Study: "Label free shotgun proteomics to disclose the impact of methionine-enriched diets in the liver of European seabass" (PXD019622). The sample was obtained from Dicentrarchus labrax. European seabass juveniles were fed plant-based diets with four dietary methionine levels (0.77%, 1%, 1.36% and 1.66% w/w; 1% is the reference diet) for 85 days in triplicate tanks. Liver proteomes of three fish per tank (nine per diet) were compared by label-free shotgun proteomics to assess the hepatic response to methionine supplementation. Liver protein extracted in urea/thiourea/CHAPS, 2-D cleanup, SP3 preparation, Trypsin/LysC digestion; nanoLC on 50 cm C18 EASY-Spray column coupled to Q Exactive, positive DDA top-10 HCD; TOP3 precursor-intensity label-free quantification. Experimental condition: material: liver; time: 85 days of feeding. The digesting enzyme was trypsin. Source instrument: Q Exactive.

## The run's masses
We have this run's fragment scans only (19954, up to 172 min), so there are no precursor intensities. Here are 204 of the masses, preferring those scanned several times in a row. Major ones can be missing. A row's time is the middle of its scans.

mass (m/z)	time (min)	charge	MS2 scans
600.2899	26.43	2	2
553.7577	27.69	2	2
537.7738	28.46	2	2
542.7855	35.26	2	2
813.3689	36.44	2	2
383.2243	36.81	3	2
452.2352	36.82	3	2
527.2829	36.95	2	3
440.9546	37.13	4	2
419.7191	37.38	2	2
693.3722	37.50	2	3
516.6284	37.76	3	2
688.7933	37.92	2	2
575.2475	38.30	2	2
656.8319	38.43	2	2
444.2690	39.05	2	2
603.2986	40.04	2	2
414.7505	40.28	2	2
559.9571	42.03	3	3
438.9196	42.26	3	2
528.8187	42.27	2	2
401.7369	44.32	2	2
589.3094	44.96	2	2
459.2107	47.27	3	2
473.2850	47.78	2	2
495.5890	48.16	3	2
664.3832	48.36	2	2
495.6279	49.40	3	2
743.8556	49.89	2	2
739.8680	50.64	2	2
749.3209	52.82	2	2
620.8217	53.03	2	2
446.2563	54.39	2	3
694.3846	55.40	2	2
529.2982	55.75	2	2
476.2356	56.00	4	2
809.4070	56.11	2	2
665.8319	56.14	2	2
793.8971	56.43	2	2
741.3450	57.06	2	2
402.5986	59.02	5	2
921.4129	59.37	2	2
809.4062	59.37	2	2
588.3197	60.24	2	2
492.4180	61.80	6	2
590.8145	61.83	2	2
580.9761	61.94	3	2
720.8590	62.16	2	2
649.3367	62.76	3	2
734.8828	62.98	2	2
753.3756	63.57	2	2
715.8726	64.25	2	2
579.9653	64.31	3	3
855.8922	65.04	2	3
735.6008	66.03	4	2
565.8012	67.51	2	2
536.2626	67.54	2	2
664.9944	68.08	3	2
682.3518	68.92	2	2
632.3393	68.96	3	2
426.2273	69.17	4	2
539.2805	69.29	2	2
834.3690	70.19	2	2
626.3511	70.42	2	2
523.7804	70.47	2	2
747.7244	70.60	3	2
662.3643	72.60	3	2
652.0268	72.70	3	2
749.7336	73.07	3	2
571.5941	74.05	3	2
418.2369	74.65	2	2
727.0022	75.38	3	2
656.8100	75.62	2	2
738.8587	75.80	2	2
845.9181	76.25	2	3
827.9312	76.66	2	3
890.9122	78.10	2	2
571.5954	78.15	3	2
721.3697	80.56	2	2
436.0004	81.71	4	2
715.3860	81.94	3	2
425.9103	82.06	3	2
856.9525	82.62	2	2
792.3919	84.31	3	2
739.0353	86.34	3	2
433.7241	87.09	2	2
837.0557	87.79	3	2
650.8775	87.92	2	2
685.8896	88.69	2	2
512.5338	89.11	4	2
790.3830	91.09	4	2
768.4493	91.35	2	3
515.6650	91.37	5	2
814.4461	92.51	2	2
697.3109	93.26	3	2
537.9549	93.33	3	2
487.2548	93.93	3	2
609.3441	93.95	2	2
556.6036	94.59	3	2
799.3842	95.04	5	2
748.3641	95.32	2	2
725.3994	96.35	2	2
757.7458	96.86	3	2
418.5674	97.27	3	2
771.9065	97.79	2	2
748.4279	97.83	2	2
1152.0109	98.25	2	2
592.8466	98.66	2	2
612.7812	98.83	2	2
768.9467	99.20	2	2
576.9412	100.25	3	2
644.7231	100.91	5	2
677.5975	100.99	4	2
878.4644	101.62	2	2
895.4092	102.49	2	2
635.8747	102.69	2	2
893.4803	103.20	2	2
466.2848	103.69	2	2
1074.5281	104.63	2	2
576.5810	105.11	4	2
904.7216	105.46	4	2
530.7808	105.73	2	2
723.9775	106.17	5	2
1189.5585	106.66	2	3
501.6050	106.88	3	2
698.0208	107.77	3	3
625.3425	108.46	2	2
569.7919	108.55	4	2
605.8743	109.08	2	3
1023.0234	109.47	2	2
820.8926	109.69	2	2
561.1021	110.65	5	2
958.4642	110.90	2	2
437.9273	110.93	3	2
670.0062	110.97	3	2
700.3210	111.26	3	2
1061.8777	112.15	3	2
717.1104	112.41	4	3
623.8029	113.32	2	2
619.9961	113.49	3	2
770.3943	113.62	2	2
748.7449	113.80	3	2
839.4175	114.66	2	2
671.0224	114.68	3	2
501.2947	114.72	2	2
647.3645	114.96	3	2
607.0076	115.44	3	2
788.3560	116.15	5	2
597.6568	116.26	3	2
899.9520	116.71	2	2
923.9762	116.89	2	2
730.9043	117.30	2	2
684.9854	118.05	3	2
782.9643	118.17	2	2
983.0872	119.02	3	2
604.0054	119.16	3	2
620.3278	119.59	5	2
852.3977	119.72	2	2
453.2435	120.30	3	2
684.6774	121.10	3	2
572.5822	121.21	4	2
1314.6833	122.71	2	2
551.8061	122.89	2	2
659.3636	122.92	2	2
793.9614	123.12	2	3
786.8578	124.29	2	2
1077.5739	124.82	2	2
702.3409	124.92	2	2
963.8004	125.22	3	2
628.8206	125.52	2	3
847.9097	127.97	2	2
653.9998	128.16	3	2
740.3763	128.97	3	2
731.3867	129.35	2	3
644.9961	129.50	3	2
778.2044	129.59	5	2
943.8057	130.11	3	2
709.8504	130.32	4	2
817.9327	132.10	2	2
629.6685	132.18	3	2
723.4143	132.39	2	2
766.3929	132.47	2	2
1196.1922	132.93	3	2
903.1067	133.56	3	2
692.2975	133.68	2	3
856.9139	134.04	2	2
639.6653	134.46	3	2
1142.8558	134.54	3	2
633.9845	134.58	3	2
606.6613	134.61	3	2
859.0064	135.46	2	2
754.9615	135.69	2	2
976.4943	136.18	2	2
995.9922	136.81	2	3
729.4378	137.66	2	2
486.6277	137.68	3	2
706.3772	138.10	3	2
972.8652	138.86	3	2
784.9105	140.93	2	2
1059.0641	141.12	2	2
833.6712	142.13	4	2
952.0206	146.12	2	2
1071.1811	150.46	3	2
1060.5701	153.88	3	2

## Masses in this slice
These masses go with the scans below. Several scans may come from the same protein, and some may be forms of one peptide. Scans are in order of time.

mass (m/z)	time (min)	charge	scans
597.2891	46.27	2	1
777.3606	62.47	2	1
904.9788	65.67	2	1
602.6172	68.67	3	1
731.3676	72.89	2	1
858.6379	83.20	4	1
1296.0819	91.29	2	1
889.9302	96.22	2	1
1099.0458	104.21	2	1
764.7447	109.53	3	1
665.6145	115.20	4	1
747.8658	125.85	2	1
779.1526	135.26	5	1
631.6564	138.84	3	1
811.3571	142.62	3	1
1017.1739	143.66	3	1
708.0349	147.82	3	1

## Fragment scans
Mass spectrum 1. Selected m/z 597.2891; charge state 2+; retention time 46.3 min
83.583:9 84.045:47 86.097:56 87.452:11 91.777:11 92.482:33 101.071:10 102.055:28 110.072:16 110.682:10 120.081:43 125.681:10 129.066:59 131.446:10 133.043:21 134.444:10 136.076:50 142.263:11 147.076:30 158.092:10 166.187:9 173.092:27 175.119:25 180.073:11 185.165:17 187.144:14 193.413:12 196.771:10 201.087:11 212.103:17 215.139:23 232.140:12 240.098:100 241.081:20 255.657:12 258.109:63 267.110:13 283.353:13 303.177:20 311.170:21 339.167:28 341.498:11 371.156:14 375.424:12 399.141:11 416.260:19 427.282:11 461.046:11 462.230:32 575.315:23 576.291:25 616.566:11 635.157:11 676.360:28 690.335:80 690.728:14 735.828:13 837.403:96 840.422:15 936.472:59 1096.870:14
Annotation:
- 175.119: y1 +R
- 936.472: y7
- 258.109: b2 +QE
- 158.092: y1-NH3
- 240.098: b2-H2O
- 241.081: b2-NH3
- 101.071: a1
- 84.045: immonium E-H2O
- 86.097: immonium L/I
- 102.055: immonium E
- 120.081: immonium F
- 133.043: immonium C(cam)
Top candidate: QEIINFNC[+57.0215]R
ID confidence: leaning, 80%
Runners-up: n/a
Source protein: Hyperpolarization activated cyclic nucleotide-gated potassium channel 4l (LOC127353636, A0A8P4FXL7), if the peptide is right

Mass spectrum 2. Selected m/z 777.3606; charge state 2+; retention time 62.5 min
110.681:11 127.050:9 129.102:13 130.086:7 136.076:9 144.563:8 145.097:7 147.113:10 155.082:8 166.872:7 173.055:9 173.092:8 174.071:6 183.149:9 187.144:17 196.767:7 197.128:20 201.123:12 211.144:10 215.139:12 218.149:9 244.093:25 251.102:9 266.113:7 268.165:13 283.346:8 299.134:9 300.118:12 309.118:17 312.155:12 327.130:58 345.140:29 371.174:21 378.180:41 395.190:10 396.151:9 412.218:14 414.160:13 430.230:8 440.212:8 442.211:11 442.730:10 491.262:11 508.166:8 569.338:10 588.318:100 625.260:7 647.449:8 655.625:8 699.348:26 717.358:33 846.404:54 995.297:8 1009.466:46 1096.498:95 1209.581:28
Annotation:
- 147.113: y1 +K
- 218.149: y2 +A
- 378.180: y3 +C[+57.0215]
- 491.262: y4 +I
- 588.318: y5 +P
- 717.358: y6 +E
- 846.404: y7 +E
- 1009.466: y8 +Y
- 1096.498: y9 +S
- 1209.581: y10 +L
- 173.055: b2 +GD
- 244.093: b3 +A
- 345.140: b4 +T
- 129.102: y1-H2O
- 130.086: y1-NH3
- 201.123: y2-NH3
- 699.348: y6-H2O
- 327.130: b4-H2O
- 440.212: b5-H2O
- 145.097: int. AT-CO
- 155.082: int. AT-H2O
- 173.092: int. AT
- 183.149: int. PI-CO
- 187.144: int. TL-CO
- 197.128: int. TL-H2O
- 211.144: int. PI
- 215.139: int. TL
- 251.102: int. SY
- 371.174: int. PIC[+57.0215]
- 442.211: int. PIC[+57.0215]A
- 136.076: immonium Y
Top candidate: GDATLSYEEPIC[+57.0215]AK
ID confidence: confident, 99%
Runners-up: n/a
Source protein: EWS RNA-binding protein 1b (ewsr1b, A0A8C4ID38)

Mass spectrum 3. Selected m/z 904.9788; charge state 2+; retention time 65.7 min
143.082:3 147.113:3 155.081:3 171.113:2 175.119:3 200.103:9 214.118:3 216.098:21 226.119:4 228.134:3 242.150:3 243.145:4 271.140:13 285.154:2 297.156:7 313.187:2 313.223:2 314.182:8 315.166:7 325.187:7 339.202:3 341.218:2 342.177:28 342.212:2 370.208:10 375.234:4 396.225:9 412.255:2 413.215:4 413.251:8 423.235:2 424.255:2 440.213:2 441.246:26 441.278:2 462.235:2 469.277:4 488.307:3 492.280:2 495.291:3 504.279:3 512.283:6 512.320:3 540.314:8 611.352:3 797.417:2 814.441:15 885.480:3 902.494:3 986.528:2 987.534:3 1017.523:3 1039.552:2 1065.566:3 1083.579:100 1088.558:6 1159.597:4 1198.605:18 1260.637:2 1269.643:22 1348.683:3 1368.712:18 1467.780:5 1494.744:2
Annotation:
- 175.119: y1 +R
- 375.234: y3 +VT
- 504.279: y4 +E
- 814.441: y7 +PNV
- 885.480: y8 +A
- 986.528: y9 +T
- 1083.579: y10 +P
- 1198.605: y11 +D
- 1269.643: y12 +A
- 1368.712: y13 +V
- 1467.780: y14 +V
- 200.103: b3 +GAA
- 271.140: b4 +A
- 342.177: b5 +A
- 441.246: b6 +V
- 540.314: b7 +V
- 611.352: b8 +A
- 797.417: y7-NH3
- 1065.566: y10-H2O
- 423.235: b6-H2O
- 243.145: a4
- 314.182: a5
- 413.251: a6
- 512.320: a7
- 143.082: int. AA
- 171.113: int. AV
- 214.118: int. NV
- 242.150: int. AAV
- 285.154: int. AAAA
- 313.187: int. AAAV
- 341.218: int. AAVV
- 440.213: int. PNVE
Top candidate: GAAAAVVADPTAPNVEVTR
ID confidence: confident, 99%
Runners-up: n/a
Source protein: Rho GDP-dissociation inhibitor 1 (arhgdia, A0A8C4IQL6)

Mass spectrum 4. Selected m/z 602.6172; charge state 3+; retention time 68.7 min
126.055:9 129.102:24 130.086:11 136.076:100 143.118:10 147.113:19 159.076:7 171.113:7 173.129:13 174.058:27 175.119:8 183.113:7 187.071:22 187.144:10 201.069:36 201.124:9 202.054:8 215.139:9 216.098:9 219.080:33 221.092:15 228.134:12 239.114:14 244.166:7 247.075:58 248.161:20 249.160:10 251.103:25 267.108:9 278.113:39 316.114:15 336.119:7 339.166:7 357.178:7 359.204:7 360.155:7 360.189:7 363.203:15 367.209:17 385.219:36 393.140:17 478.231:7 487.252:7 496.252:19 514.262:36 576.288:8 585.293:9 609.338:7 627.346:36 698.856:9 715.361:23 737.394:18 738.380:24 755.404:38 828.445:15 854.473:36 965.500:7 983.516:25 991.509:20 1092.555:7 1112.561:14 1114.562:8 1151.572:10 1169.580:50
Annotation:
- 147.113: y1 +K
- 248.161: y2 +T
- 385.219: y3 +H
- 514.262: y4 +E
- 627.346: y5 +I
- 755.404: y6 +Q
- 854.473: y7 +V
- 983.516: y8 +E
- 1112.561: y9 +E
- 1169.580: y10 +G
- 585.293: y10 2+
- 698.856: y13 2+ +GGL
- 247.075: b2 +MD
- 129.102: y1-H2O
- 130.086: y1-NH3
- 367.209: y3-H2O
- 496.252: y4-H2O
- 609.338: y5-H2O
- 737.394: y6-H2O
- 738.380: y6-NH3
- 965.500: y8-H2O
- 1151.572: y10-H2O
- 576.288: y10-H2O 2+
- 219.080: a2
- 143.118: int. GL-CO
- 159.076: int. GE-CO
- 171.113: int. GL
- 187.071: int. GE
- 221.092: int. YG
- 228.134: int. VQ
- 239.114: int. HT
- 267.108: int. EH
- 278.113: int. YGG
- 316.114: int. GEE
- 336.119: int. DYG
- 339.166: int. EVQ-H2O
- 357.178: int. EVQ
- 393.140: int. DYGG
- 136.076: immonium Y
Top candidate: MDYGGLGEEVQIEHTK
ID confidence: confident, 99%
Runners-up: n/a
Source protein: Carboxymethylenebutenolidase homolog (A0A8C4I0F4)

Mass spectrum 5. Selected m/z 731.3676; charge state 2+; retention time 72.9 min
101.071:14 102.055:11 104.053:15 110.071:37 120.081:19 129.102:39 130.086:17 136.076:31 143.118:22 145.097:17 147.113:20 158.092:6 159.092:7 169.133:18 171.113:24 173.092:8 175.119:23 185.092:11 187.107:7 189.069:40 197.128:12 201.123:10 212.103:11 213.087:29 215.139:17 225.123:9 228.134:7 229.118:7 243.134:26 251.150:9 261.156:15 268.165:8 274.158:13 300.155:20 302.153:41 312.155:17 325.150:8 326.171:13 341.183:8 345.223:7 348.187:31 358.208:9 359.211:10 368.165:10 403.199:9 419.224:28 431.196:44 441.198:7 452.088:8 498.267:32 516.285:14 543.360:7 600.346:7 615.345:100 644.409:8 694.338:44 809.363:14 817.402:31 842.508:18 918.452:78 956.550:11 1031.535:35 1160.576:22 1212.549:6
Annotation:
- 147.113: y1 +K
- 261.156: y3 +GG
- 348.187: y4 +S
- 419.224: y5 +A
- 615.345: y7 +PV
- 817.402: y9 +SD
- 918.452: y10 +T
- 1031.535: y11 +I
- 1160.576: y12 +E
- 189.069: b2 +MG
- 302.153: b3 +I
- 431.196: b4 +E
- 129.102: y1-H2O
- 130.086: y1-NH3
- 187.107: y2-NH3
- 274.158: a3
- 403.199: a4
- 143.118: int. GI-CO
- 169.133: int. PV-CO
- 171.113: int. GI
- 185.092: int. DP-CO
- 197.128: int. PV
- 213.087: int. DP
- 215.139: int. IT
- 225.123: int. IE-H2O
- 243.134: int. IE
- 268.165: int. PVA
- 300.155: int. GIE
- 312.155: int. DPV
- 102.055: immonium E
- 104.053: immonium M
Top candidate: MGIEITSDPVASGGK
ID confidence: confident, 99%
Runners-up: n/a
Source protein: RNA helicase (mov10a, A0A8C4NWM2)

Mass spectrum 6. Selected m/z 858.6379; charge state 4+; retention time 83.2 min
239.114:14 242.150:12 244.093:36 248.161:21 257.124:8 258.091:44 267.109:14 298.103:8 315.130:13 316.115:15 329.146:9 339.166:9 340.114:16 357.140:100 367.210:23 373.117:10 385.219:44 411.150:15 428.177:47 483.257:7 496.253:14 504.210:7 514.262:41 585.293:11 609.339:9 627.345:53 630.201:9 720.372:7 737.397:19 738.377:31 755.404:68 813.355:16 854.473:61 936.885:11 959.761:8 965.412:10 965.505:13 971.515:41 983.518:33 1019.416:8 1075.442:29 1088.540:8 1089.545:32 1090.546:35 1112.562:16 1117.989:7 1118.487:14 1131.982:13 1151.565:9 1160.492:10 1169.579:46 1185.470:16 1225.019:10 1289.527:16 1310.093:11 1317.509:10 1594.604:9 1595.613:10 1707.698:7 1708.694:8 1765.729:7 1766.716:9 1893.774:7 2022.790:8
Compared with scan 4, this peptide measures about 1625.69 Da heavier. Shared peaks include that scan's y4, y5, y6, y7, y8, y9, y10 and y10 2+.
Annotation:
- 248.161: y2 +TK
- 385.219: y3 +H
- 514.262: y4 +E
- 627.345: y5 +I
- 755.404: y6 +Q
- 854.473: y7 +V
- 983.518: y8 +E
- 1112.562: y9 +E
- 1169.579: y10 +G
- 585.293: y10 2+
- 1310.093: y23 2+
- 357.140: b3 +[+42.0106]-ANE
- 428.177: b4 +A
- 813.355: b7 +KPC[+57.0215]
- 1185.470: b10 +PC[+57.0215]D
- 936.885: b16 2+
- 1075.442: b19 2+ +YGG
- 1131.982: b20 2+ +L
- 1160.492: b21 2+ +G
- 1225.019: b22 2+ +E
- 1289.527: b23 2+ +E
- 367.210: y3-H2O
- 496.253: y4-H2O
- 609.339: y5-H2O
- 737.397: y6-H2O
- 738.377: y6-NH3
- 965.505: y8-H2O
- 483.257: y8-H2O 2+
- 1151.565: y10-H2O
- 340.114: b3-NH3
- 411.150: b4-NH3
- 329.146: a3
- 239.114: int. HT
- 242.150: int. QI
- 244.093: int. NE
- 258.091: int. PC[+57.0215]
- 267.109: int. EH
- 298.103: int. GEE-H2O
- 315.130: int. NEA
- 316.115: int. GEE
- 373.117: int. PC[+57.0215]D
- 630.201: int. PC[+57.0215]PC[+57.0215]D
Top candidate: [+42.0106]-ANEAKPC[+57.0215]PC[+57.0215]DIGDRMDYGGLGEEVQIEHTK
ID confidence: confident, 99%
Runners-up: n/a
Source protein: Carboxymethylenebutenolidase homolog (A0A8C4I0F4)

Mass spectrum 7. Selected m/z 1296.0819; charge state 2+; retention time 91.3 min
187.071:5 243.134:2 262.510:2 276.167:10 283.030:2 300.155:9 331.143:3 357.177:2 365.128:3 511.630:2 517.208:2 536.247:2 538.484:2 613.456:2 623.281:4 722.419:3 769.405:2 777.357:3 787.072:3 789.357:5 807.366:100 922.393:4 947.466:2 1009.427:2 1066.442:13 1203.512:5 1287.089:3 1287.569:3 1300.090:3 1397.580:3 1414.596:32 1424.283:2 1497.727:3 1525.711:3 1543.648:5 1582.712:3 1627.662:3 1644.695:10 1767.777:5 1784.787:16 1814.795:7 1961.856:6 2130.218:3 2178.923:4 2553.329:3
Annotation:
- 276.167: y2 +TR
- 536.247: y4 +ME
- 623.281: y5 +S
- 807.366: y7 +PS
- 922.393: y8 +D
- 1009.427: y9 +S
- 1066.442: y10 +G
- 1203.512: y11 +H
- 1414.596: y13 +PN
- 1543.648: y14 +E
- 1644.695: y15 +T
- 1814.795: y17 +GL
- 1961.856: y18 +F
- 2178.923: y20 +GC[+57.0215]
- 187.071: b2 +GE
- 300.155: b3 +I
- 777.357: b7
- 947.466: b9 +GL
- 1525.711: b14
- 1582.712: b15 +G
- 1784.787: b17 +SD
- 789.357: y7-H2O
- 1397.580: y13-NH3
- 1627.662: y15-NH3
- 1767.777: b17-NH3
- 1287.089: precursor-H2O 2+
- 1287.569: precursor-NH3 2+
- 243.134: int. EI
- 331.143: int. LGC[+57.0215]
- 365.128: int. GC[+57.0215]F
Top candidate: GEILGC[+57.0215]FGLTEPNHGSDPSSMETR
ID confidence: confident, 99%
Runners-up: n/a
Source protein: Glutaryl-CoA dehydrogenase, mitochondrial (LOC127355965, A0A8C4NQ09)

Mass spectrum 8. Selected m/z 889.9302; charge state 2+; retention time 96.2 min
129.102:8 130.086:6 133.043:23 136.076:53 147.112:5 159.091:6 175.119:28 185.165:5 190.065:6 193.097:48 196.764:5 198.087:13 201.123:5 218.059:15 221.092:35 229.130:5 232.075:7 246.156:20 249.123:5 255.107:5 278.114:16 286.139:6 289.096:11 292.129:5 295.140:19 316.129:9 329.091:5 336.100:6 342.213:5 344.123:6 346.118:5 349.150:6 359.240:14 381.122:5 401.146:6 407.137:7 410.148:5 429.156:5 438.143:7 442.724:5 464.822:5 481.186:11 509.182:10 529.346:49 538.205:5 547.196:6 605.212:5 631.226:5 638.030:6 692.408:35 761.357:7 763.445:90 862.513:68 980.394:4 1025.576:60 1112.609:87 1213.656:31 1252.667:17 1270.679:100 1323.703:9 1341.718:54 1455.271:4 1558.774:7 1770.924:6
Annotation:
- 175.119: y1 +R
- 246.156: y2 +A
- 359.240: y3 +I
- 529.346: y5 +GL
- 692.408: y6 +Y
- 763.445: y7 +A
- 862.513: y8 +V
- 1025.576: y9 +Y
- 1112.609: y10 +S
- 1213.656: y11 +T
- 1270.679: y12 +G
- 1341.718: y13 +A
- 1558.774: y15 +GC[+57.0215]
- 221.092: b2 +GY
- 278.114: b3 +G
- 438.143: b4 +C[+57.0215]
- 509.182: b5 +A
- 229.130: y2-NH3
- 342.213: y3-NH3
- 1252.667: y12-H2O
- 1323.703: y13-H2O
- 193.097: a2
- 410.148: a4
- 481.186: a5
- 190.065: int. GC[+57.0215]-CO
- 218.059: int. GC[+57.0215]
- 232.075: int. C[+57.0215]A
- 289.096: int. GC[+57.0215]A
- 292.129: int. AYG
- 346.118: int. GC[+57.0215]AG
- 381.122: int. YGC[+57.0215]
- 133.043: immonium C(cam)
- 136.076: immonium Y
Top candidate: GYGC[+57.0215]AGTSYVAYGLIAR
ID confidence: confident, 99%
Runners-up: n/a
Source protein: Glutaryl-CoA dehydrogenase, mitochondrial (LOC127355965, A0A8C4NQ09)

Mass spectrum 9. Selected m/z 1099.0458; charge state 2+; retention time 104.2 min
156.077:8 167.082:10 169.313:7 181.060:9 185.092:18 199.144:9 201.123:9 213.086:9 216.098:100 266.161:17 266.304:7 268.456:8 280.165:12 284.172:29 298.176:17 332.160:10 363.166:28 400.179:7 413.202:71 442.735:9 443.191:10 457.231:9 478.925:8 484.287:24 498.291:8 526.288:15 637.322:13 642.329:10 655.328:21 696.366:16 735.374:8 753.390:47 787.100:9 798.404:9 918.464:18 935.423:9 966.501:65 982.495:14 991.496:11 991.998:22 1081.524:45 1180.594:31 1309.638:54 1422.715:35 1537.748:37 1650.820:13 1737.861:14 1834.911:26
Annotation:
- 284.172: y2 +HK
- 484.287: y4 +SI
- 696.366: y6 +PD
- 753.390: y7 +G
- 966.501: y10 +GGV
- 1081.524: y11 +D
- 1180.594: y12 +V
- 1309.638: y13 +E
- 655.328: y13 2+
- 1422.715: y14 +I
- 1537.748: y15 +D
- 1650.820: y16 +L
- 1737.861: y17 +S
- 1834.911: y18 +P
- 991.496: y19 2+ +F
- 216.098: b2 +SQ
- 363.166: b3 +F
- 266.161: y2-H2O
- 735.374: y7-H2O
- 982.495: y19-H2O 2+
- 443.191: b4-NH3
- 642.329: b6-H2O
- 167.082: int. PS-H2O
- 185.092: int. PS
- 201.123: int. SL
- 213.086: int. PD
- 280.165: int. PSL-H2O
- 298.176: int. PSL
- 332.160: int. FPS
- 413.202: int. PSLD
- 457.231: int. DIEV
- 526.288: int. PSLDI
- 991.998: y19 2+ M+1
Top candidate: SQFPSLDIEVDGGVGPDSIHK
ID confidence: confident, 99%
Runners-up: n/a
Source protein: Ribulose-phosphate 3-epimerase (rpe, A0A8C4P0E6)

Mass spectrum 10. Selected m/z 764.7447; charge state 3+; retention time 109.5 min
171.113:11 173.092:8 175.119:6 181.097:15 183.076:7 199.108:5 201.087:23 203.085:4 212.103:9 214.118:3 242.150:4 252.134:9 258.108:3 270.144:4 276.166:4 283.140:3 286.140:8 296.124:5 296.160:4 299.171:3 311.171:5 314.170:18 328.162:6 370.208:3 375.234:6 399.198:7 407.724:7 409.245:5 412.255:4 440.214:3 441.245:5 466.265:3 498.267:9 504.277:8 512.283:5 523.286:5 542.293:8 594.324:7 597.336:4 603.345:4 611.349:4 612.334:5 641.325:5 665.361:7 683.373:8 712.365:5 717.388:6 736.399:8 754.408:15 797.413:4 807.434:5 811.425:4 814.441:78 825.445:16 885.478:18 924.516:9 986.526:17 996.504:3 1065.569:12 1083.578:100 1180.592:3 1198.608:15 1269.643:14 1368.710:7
Relative to scan 3, this peptide measures about 483.27 Da heavier. The peaks in common include scan 3's y4, y7, y8, y9, y10, y11, y12 and y13. Moved by the same mass: scan 3's b3 to 683.373 (b8 here), b4 to 754.408 (b9 here), b5 to 825.445 (b10 here), b6 to 924.516 (b11 here).
Annotation:
- 175.119: y1 +R
- 276.166: y2 +T
- 375.234: y3 +V
- 504.277: y4 +E
- 603.345: y5 +V
- 717.388: y6 +N
- 814.441: y7 +P
- 407.724: y7 2+
- 885.478: y8 +A
- 986.526: y9 +T
- 1083.578: y10 +P
- 542.293: y10 2+
- 1198.608: y11 +D
- 1269.643: y12 +A
- 1368.710: y13 +V
- 201.087: b2 +EA
- 314.170: b3 +L
- 612.334: b7
- 683.373: b8 +A
- 754.408: b9 +A
- 825.445: b10 +A
- 924.516: b11 +V
- 797.413: y7-NH3
- 1065.569: y10-H2O
- 1180.592: y11-H2O
- 183.076: b2-H2O
- 296.160: b3-H2O
- 409.245: b4-H2O
- 466.265: b5-H2O
- 523.286: b6-H2O
- 594.324: b7-H2O
- 665.361: b8-H2O
- 736.399: b9-H2O
- 807.434: b10-H2O
- 173.092: a2
- 171.113: int. LG
- 181.097: int. PT-H2O
- 199.108: int. PT
- 212.103: int. PN
- 214.118: int. NV
- 242.150: int. AAV
- 252.134: int. PTA-H2O
- 270.144: int. PTA
- 283.140: int. APN
- 286.140: int. VAD
- 299.171: int. LGGA
- 311.171: int. PNV
- 440.214: int. PNVE
Top candidate: EALLGGAAAAVVADPTAPNVEVTR
ID confidence: confident, 99%
Runners-up: n/a
Source protein: Rho GDP-dissociation inhibitor 1 (arhgdia, A0A8C4IQL6)

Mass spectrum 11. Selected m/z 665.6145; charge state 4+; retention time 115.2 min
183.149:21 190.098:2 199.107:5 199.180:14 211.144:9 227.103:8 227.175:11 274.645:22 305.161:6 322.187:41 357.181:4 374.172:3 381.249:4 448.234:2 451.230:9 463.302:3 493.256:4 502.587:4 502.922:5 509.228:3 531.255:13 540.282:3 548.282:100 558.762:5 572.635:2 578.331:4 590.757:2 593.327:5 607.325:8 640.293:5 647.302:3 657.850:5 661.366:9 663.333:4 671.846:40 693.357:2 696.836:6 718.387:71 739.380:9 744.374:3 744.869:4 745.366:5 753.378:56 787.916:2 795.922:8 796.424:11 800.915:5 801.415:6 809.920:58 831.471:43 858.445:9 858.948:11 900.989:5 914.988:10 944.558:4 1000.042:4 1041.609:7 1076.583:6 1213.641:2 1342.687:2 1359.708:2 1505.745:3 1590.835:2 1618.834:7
Annotation:
- 322.187: y2 +FR
- 451.230: y3 +E
- 548.282: y4 +P
- 274.645: y4 2+
- 661.366: y5 +L
- 718.387: y6 +G
- 831.471: y7 +L
- 944.558: y8 +I
- 1041.609: y9 +P
- 227.175: b2 +II
- 463.302: b4 +VH
- 578.331: b5 +D
- 693.357: b6 +D
- 1076.583: b9 +RLN
- 1213.641: b10 +H
- 607.325: b10 2+
- 1342.687: b11 +E
- 671.846: b11 2+
- 448.234: b11 3+
- 1505.745: b12 +Y
- 753.378: b12 2+
- 502.587: b12 3+
- 1618.834: b13 +L
- 809.920: b13 2+
- 540.282: b13 3+
- 858.445: b14 2+ +P
- 572.635: b14 3+
- 914.988: b15 2+ +I
- 1000.042: b17 2+ +LG
- 305.161: y2-NH3
- 531.255: y4-NH3
- 663.333: b11-NH3 2+
- 744.374: b12-H2O 2+
- 744.869: b12-NH3 2+
- 800.915: b13-H2O 2+
- 199.180: a2
- 1590.835: a13
- 183.149: int. LP-CO
- 199.107: int. PE-CO
- 211.144: int. LP
- 227.103: int. PE
- 374.172: int. PEF
- 381.249: int. PILG
- 502.922: b12 3+ M+1
- 745.366: b12-NH3 2+ M+1
- 801.415: b13-H2O 2+ M+1
- 858.948: b14 2+ M+1
Top candidate: IIVHDDRLNHEYLPILGLPEFR
ID confidence: confident, 99%
Runners-up: n/a
Source protein: Aspartate aminotransferase (got1, A0A8C4F7F1)

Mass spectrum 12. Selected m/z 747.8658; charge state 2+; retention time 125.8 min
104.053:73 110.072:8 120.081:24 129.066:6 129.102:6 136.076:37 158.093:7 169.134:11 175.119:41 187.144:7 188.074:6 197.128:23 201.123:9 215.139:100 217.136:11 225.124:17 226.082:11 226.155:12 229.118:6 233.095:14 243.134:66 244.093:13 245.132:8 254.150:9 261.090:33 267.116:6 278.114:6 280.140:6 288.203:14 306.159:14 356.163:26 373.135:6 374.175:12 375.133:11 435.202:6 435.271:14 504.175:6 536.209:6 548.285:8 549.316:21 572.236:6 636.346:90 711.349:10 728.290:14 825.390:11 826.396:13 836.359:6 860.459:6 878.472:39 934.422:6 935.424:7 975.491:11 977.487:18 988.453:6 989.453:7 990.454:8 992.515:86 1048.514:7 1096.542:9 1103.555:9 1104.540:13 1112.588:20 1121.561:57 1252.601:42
Annotation:
- 175.119: y1 +R
- 288.203: y2 +L
- 435.271: y3 +F
- 549.316: y4 +N
- 636.346: y5 +S
- 878.472: y7 +EL
- 992.515: y8 +N
- 1121.561: y9 +E
- 1252.601: y10 +M
- 243.134: b2 +EL
- 374.175: b3 +M
- 158.093: y1-NH3
- 860.459: y7-H2O
- 975.491: y8-NH3
- 1103.555: y9-H2O
- 1104.540: y9-NH3
- 225.124: b2-H2O
- 356.163: b3-H2O
- 728.290: b6-H2O
- 215.139: a2
- 201.123: int. LS
- 217.136: int. LM-CO
- 226.082: int. EN-H2O
- 233.095: int. ME-CO
- 244.093: int. EN
- 245.132: int. LM
- 261.090: int. ME
- 373.135: int. ENE
- 375.133: int. MEN
- 504.175: int. MENE
- 104.053: immonium M
- 120.081: immonium F
Top candidate: ELMENELSNFLR
ID confidence: confident, 99%
Runners-up: n/a
Source protein: Protein S100 (s100a10a, A0A8P4GI59)

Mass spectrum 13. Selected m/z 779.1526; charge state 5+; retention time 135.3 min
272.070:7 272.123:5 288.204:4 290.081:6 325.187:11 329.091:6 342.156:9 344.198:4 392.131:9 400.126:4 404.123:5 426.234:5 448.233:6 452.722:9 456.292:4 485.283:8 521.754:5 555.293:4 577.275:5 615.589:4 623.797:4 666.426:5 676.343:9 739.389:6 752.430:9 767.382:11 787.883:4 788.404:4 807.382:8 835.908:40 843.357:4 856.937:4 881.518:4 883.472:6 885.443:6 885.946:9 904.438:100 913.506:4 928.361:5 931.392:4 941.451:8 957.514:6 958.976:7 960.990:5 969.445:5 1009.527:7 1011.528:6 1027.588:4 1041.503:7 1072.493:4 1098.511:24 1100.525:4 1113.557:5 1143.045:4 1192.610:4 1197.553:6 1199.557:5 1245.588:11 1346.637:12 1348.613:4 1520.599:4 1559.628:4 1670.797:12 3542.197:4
Annotation:
- 288.204: y2 +LR
- 448.233: y3 +C[+57.0215]
- 577.275: y4 +E
- 676.343: y5 +V
- 807.382: y6 +M
- 904.438: y7 +P
- 452.722: y7 2+
- 1041.503: y8 +H
- 1098.511: y9 +G
- 1245.588: y10 +F
- 1346.637: y11 +T
- 1670.797: y14 +PNI
- 835.908: y14 2+
- 885.443: y15 2+ +V
- 958.976: y16 2+ +F
- 392.131: b3 +MME
- 272.070: int. EC[+57.0215]-H2O
- 290.081: int. EC[+57.0215]
- 325.187: int. PNI
- 342.156: int. GHF
- 344.198: int. FVP
- 404.123: int. C[+57.0215]GAD
- 426.234: int. PNIT
- 885.946: y15 2+ M+1
Top candidate: MMEC[+57.0215]GADYLHLDVMDGHFVPNITFGHPMVEC[+57.0215]LR
ID confidence: fairly confident, 90%
Runners-up: n/a
Source protein: Ribulose-phosphate 3-epimerase (rpe, A0A8C4P0E6)

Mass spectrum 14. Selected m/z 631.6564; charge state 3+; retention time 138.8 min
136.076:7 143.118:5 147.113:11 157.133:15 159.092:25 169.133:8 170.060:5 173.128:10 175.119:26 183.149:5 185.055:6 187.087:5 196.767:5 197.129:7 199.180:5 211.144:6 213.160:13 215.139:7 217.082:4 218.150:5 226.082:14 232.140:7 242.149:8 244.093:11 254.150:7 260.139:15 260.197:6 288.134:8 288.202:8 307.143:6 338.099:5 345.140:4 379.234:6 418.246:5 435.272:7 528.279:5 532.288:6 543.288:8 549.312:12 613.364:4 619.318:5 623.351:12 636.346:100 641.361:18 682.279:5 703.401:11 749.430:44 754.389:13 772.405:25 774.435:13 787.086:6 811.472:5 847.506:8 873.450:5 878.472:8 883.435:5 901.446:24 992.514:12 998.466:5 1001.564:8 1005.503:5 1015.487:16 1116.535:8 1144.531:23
Against scan 12, the neutral mass is about 398.23 Da heavier. Shared peaks include scan 12's y1, y2, y3, y4, y5, y7 and y8. Shifted by that mass: that scan's b2 to 641.361 (b5 here), b3 to 772.405 (b6 here).
Annotation:
- 175.119: y1 +R
- 288.202: y2 +L
- 435.272: y3 +F
- 549.312: y4 +N
- 636.346: y5 +S
- 749.430: y6 +L
- 878.472: y7 +E
- 992.514: y8 +N
- 528.279: b4
- 641.361: b5 +L
- 772.405: b6 +M
- 901.446: b7 +E
- 1015.487: b8 +N
- 1144.531: b9 +E
- 418.246: y3-NH3
- 532.288: y4-NH3
- 619.318: y5-NH3
- 873.450: y14-H2O 2+
- 623.351: b5-H2O
- 754.389: b6-H2O
- 883.435: b7-H2O
- 998.466: b8-NH3
- 215.139: a2
- 613.364: a5
- 1116.535: a9
- 226.082: int. EN-H2O
- 244.093: int. EN
Top candidate: ELRELMENELSNFLR
ID confidence: confident, 99%
Runners-up: n/a
Source protein: Protein S100 (s100a10a, A0A8P4GI59)

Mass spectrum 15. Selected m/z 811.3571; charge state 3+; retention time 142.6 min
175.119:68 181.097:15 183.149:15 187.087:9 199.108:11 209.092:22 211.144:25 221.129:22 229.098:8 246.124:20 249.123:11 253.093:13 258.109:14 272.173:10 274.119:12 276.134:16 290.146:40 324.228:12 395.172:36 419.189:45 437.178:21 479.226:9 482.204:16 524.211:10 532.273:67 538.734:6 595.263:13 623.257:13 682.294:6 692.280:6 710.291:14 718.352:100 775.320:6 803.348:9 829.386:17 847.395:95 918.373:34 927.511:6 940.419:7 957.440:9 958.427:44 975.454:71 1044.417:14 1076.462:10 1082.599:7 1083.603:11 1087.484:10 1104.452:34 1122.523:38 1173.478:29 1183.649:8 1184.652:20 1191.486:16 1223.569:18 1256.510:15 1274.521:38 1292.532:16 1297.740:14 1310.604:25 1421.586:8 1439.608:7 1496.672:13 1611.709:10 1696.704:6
Annotation:
- 175.119: y1 +R
- 290.146: y2 +D
- 419.189: y3 +E
- 532.273: y4 +L
- 718.352: y5 +W
- 847.395: y6 +E
- 975.454: y7 +Q
- 1122.523: y8 +F
- 1223.569: y9 +T
- 1310.604: y10 +S
- 1496.672: y11 +W
- 1611.709: y12 +D
- 829.386: y6-H2O
- 957.440: y7-H2O
- 958.427: y7-NH3
- 479.226: y7-H2O 2+
- 209.092: b2-H2O
- 395.172: b3-H2O
- 482.204: b4-H2O
- 803.348: b7-H2O
- 918.373: b8-H2O
- 1104.452: b9-H2O
- 1191.486: b10-H2O
- 1292.532: b11-H2O
- 1439.608: b12-H2O
- 1696.704: b14-H2O
- 199.108: a2
- 221.129: int. TF-CO
- 246.124: int. WS-CO
- 249.123: int. TF
- 253.093: int. HD
- 258.109: int. QE
- 274.119: int. WS
- 276.134: int. FQ
- 437.178: int. PSHD
- 623.257: int. PSHDW
- 710.291: int. PSHDWS
Top candidate: EPWSPSHDWSTFQEWLEDR
ID confidence: confident, 99%
Runners-up: n/a
Source protein: Carboxymethylenebutenolidase homolog (A0A8C4I0F4)

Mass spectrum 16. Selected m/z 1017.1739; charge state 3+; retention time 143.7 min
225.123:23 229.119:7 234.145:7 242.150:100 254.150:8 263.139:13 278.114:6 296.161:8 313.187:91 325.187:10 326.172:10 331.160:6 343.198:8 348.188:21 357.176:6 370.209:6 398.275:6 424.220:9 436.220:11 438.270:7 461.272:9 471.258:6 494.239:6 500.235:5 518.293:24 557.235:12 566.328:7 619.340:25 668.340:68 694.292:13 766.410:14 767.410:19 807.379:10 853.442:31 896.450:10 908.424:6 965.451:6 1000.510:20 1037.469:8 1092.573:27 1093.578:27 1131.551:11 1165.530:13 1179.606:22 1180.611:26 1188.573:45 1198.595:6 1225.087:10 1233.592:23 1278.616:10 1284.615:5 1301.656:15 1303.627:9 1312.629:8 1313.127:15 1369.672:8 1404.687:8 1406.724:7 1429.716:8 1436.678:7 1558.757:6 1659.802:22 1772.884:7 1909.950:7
Annotation:
- 234.145: y2 +SK
- 348.188: y3 +N
- 461.272: y4 +L
- 518.293: y5 +G
- 619.340: y6 +T
- 766.410: y7 +F
- 853.442: y8 +S
- 1000.510: y9 +F
- 1131.551: y10 +M
- 1188.573: y11 +G
- 1301.656: y12 +I
- 1429.716: y13 +Q
- 1558.757: y14 +E
- 1659.802: y15 +T
- 1772.884: y16 +I
- 1909.950: y17 +H
- 1233.592: y22 2+
- 1312.629: y24 2+ +GT
- 1404.687: y26 2+ +AL
- 242.150: b2 +LQ
- 313.187: b3 +A
- 331.160: y3-NH3
- 1225.087: y22-NH3 2+
- 1303.627: y24-H2O 2+
- 225.123: b2-NH3
- 296.161: b3-NH3
- 566.328: b6-H2O
- 343.198: int. ALGT
- 357.176: int. TPGT
- 370.209: int. QALG
- 557.235: int. PGTWD
- 694.292: int. PGTWDH
- 1313.127: y24 2+ M+1
Top candidate: LQALGTPGTWDHITEQIGMFSFTGLNSK
ID confidence: confident, 99%
Runners-up: n/a
Source protein: Aspartate aminotransferase (got1, A0A8C4F7F1)

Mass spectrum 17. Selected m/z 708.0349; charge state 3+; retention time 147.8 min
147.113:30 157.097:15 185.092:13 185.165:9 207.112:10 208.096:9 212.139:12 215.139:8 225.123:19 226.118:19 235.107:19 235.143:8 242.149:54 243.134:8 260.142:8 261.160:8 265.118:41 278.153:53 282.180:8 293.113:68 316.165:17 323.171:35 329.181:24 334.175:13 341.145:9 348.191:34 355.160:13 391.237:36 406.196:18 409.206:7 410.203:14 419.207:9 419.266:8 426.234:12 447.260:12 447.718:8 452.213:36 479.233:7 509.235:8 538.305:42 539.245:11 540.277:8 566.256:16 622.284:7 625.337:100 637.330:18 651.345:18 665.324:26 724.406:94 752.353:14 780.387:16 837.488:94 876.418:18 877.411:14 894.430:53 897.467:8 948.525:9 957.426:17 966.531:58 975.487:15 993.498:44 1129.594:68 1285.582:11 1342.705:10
Annotation: nothing assigned
Top candidate: unassigned

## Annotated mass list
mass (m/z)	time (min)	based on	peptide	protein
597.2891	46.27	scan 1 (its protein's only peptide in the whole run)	QEIINFNC[+57.0215]R (uncertain)	Hyperpolarization activated cyclic nucleotide-gated potassium channel 4l (A0A8P4FXL7), if the peptide is right (rests on one peptide)
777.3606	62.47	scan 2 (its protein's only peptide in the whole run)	GDATLSYEEPIC[+57.0215]AK	ewsr1b (rests on one peptide)
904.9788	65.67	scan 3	GAAAAVVADPTAPNVEVTR	arhgdia
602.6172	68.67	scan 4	MDYGGLGEEVQIEHTK	Carboxymethylenebutenolidase homolog (A0A8C4I0F4)
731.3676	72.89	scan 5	MGIEITSDPVASGGK	mov10a
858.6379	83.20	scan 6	[+42.0106]-ANEAKPC[+57.0215]PC[+57.0215]DIGDRMDYGGLGEEVQIEHTK	Carboxymethylenebutenolidase homolog (A0A8C4I0F4)
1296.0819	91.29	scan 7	GEILGC[+57.0215]FGLTEPNHGSDPSSMETR	Glutaryl-CoA dehydrogenase, mitochondrial (A0A8C4NQ09)
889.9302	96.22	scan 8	GYGC[+57.0215]AGTSYVAYGLIAR	Glutaryl-CoA dehydrogenase, mitochondrial (A0A8C4NQ09)
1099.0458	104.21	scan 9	SQFPSLDIEVDGGVGPDSIHK	rpe
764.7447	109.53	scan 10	EALLGGAAAAVVADPTAPNVEVTR	arhgdia
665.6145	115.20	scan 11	IIVHDDRLNHEYLPILGLPEFR	got1
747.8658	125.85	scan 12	ELMENELSNFLR	s100a10a
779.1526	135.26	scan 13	MMEC[+57.0215]GADYLHLDVMDGHFVPNITFGHPMVEC[+57.0215]LR	rpe
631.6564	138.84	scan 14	ELRELMENELSNFLR	s100a10a
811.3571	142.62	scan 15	EPWSPSHDWSTFQEWLEDR	Carboxymethylenebutenolidase homolog (A0A8C4I0F4)
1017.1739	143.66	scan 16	LQALGTPGTWDHITEQIGMFSFTGLNSK	got1
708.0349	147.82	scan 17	unknown	-

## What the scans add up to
- Scans 3 and 10: 2 peptides of Rho GDP-dissociation inhibitor 1 (arhgdia, A0A8C4IQL6). These scans cover residues 63-86 of its 217 residues.
- Scans 4, 6 and 15: 3 peptides of Carboxymethylenebutenolidase homolog (A0A8C4I0F4). These scans cover residues 2-31 and 83-101 of its 299 residues.
- Scans 7 and 8: 2 peptides of Glutaryl-CoA dehydrogenase, mitochondrial (LOC127355965, A0A8C4NQ09). These scans cover residues 114-130 and 173-196 of its 440 residues.
- Scans 9 and 13: 2 peptides of Ribulose-phosphate 3-epimerase (rpe, A0A8C4P0E6). These scans cover residues 35-67 and 174-194 of its 237 residues.
- Scans 11 and 16: 2 peptides of Aspartate aminotransferase (got1, A0A8C4F7F1). These scans cover residues 63-84 and 345-372 of its 416 residues.
- Scans 12 and 14: 2 peptides of Protein S100 (s100a10a, A0A8P4GI59). These scans cover residues 30-44 of its 97 residues.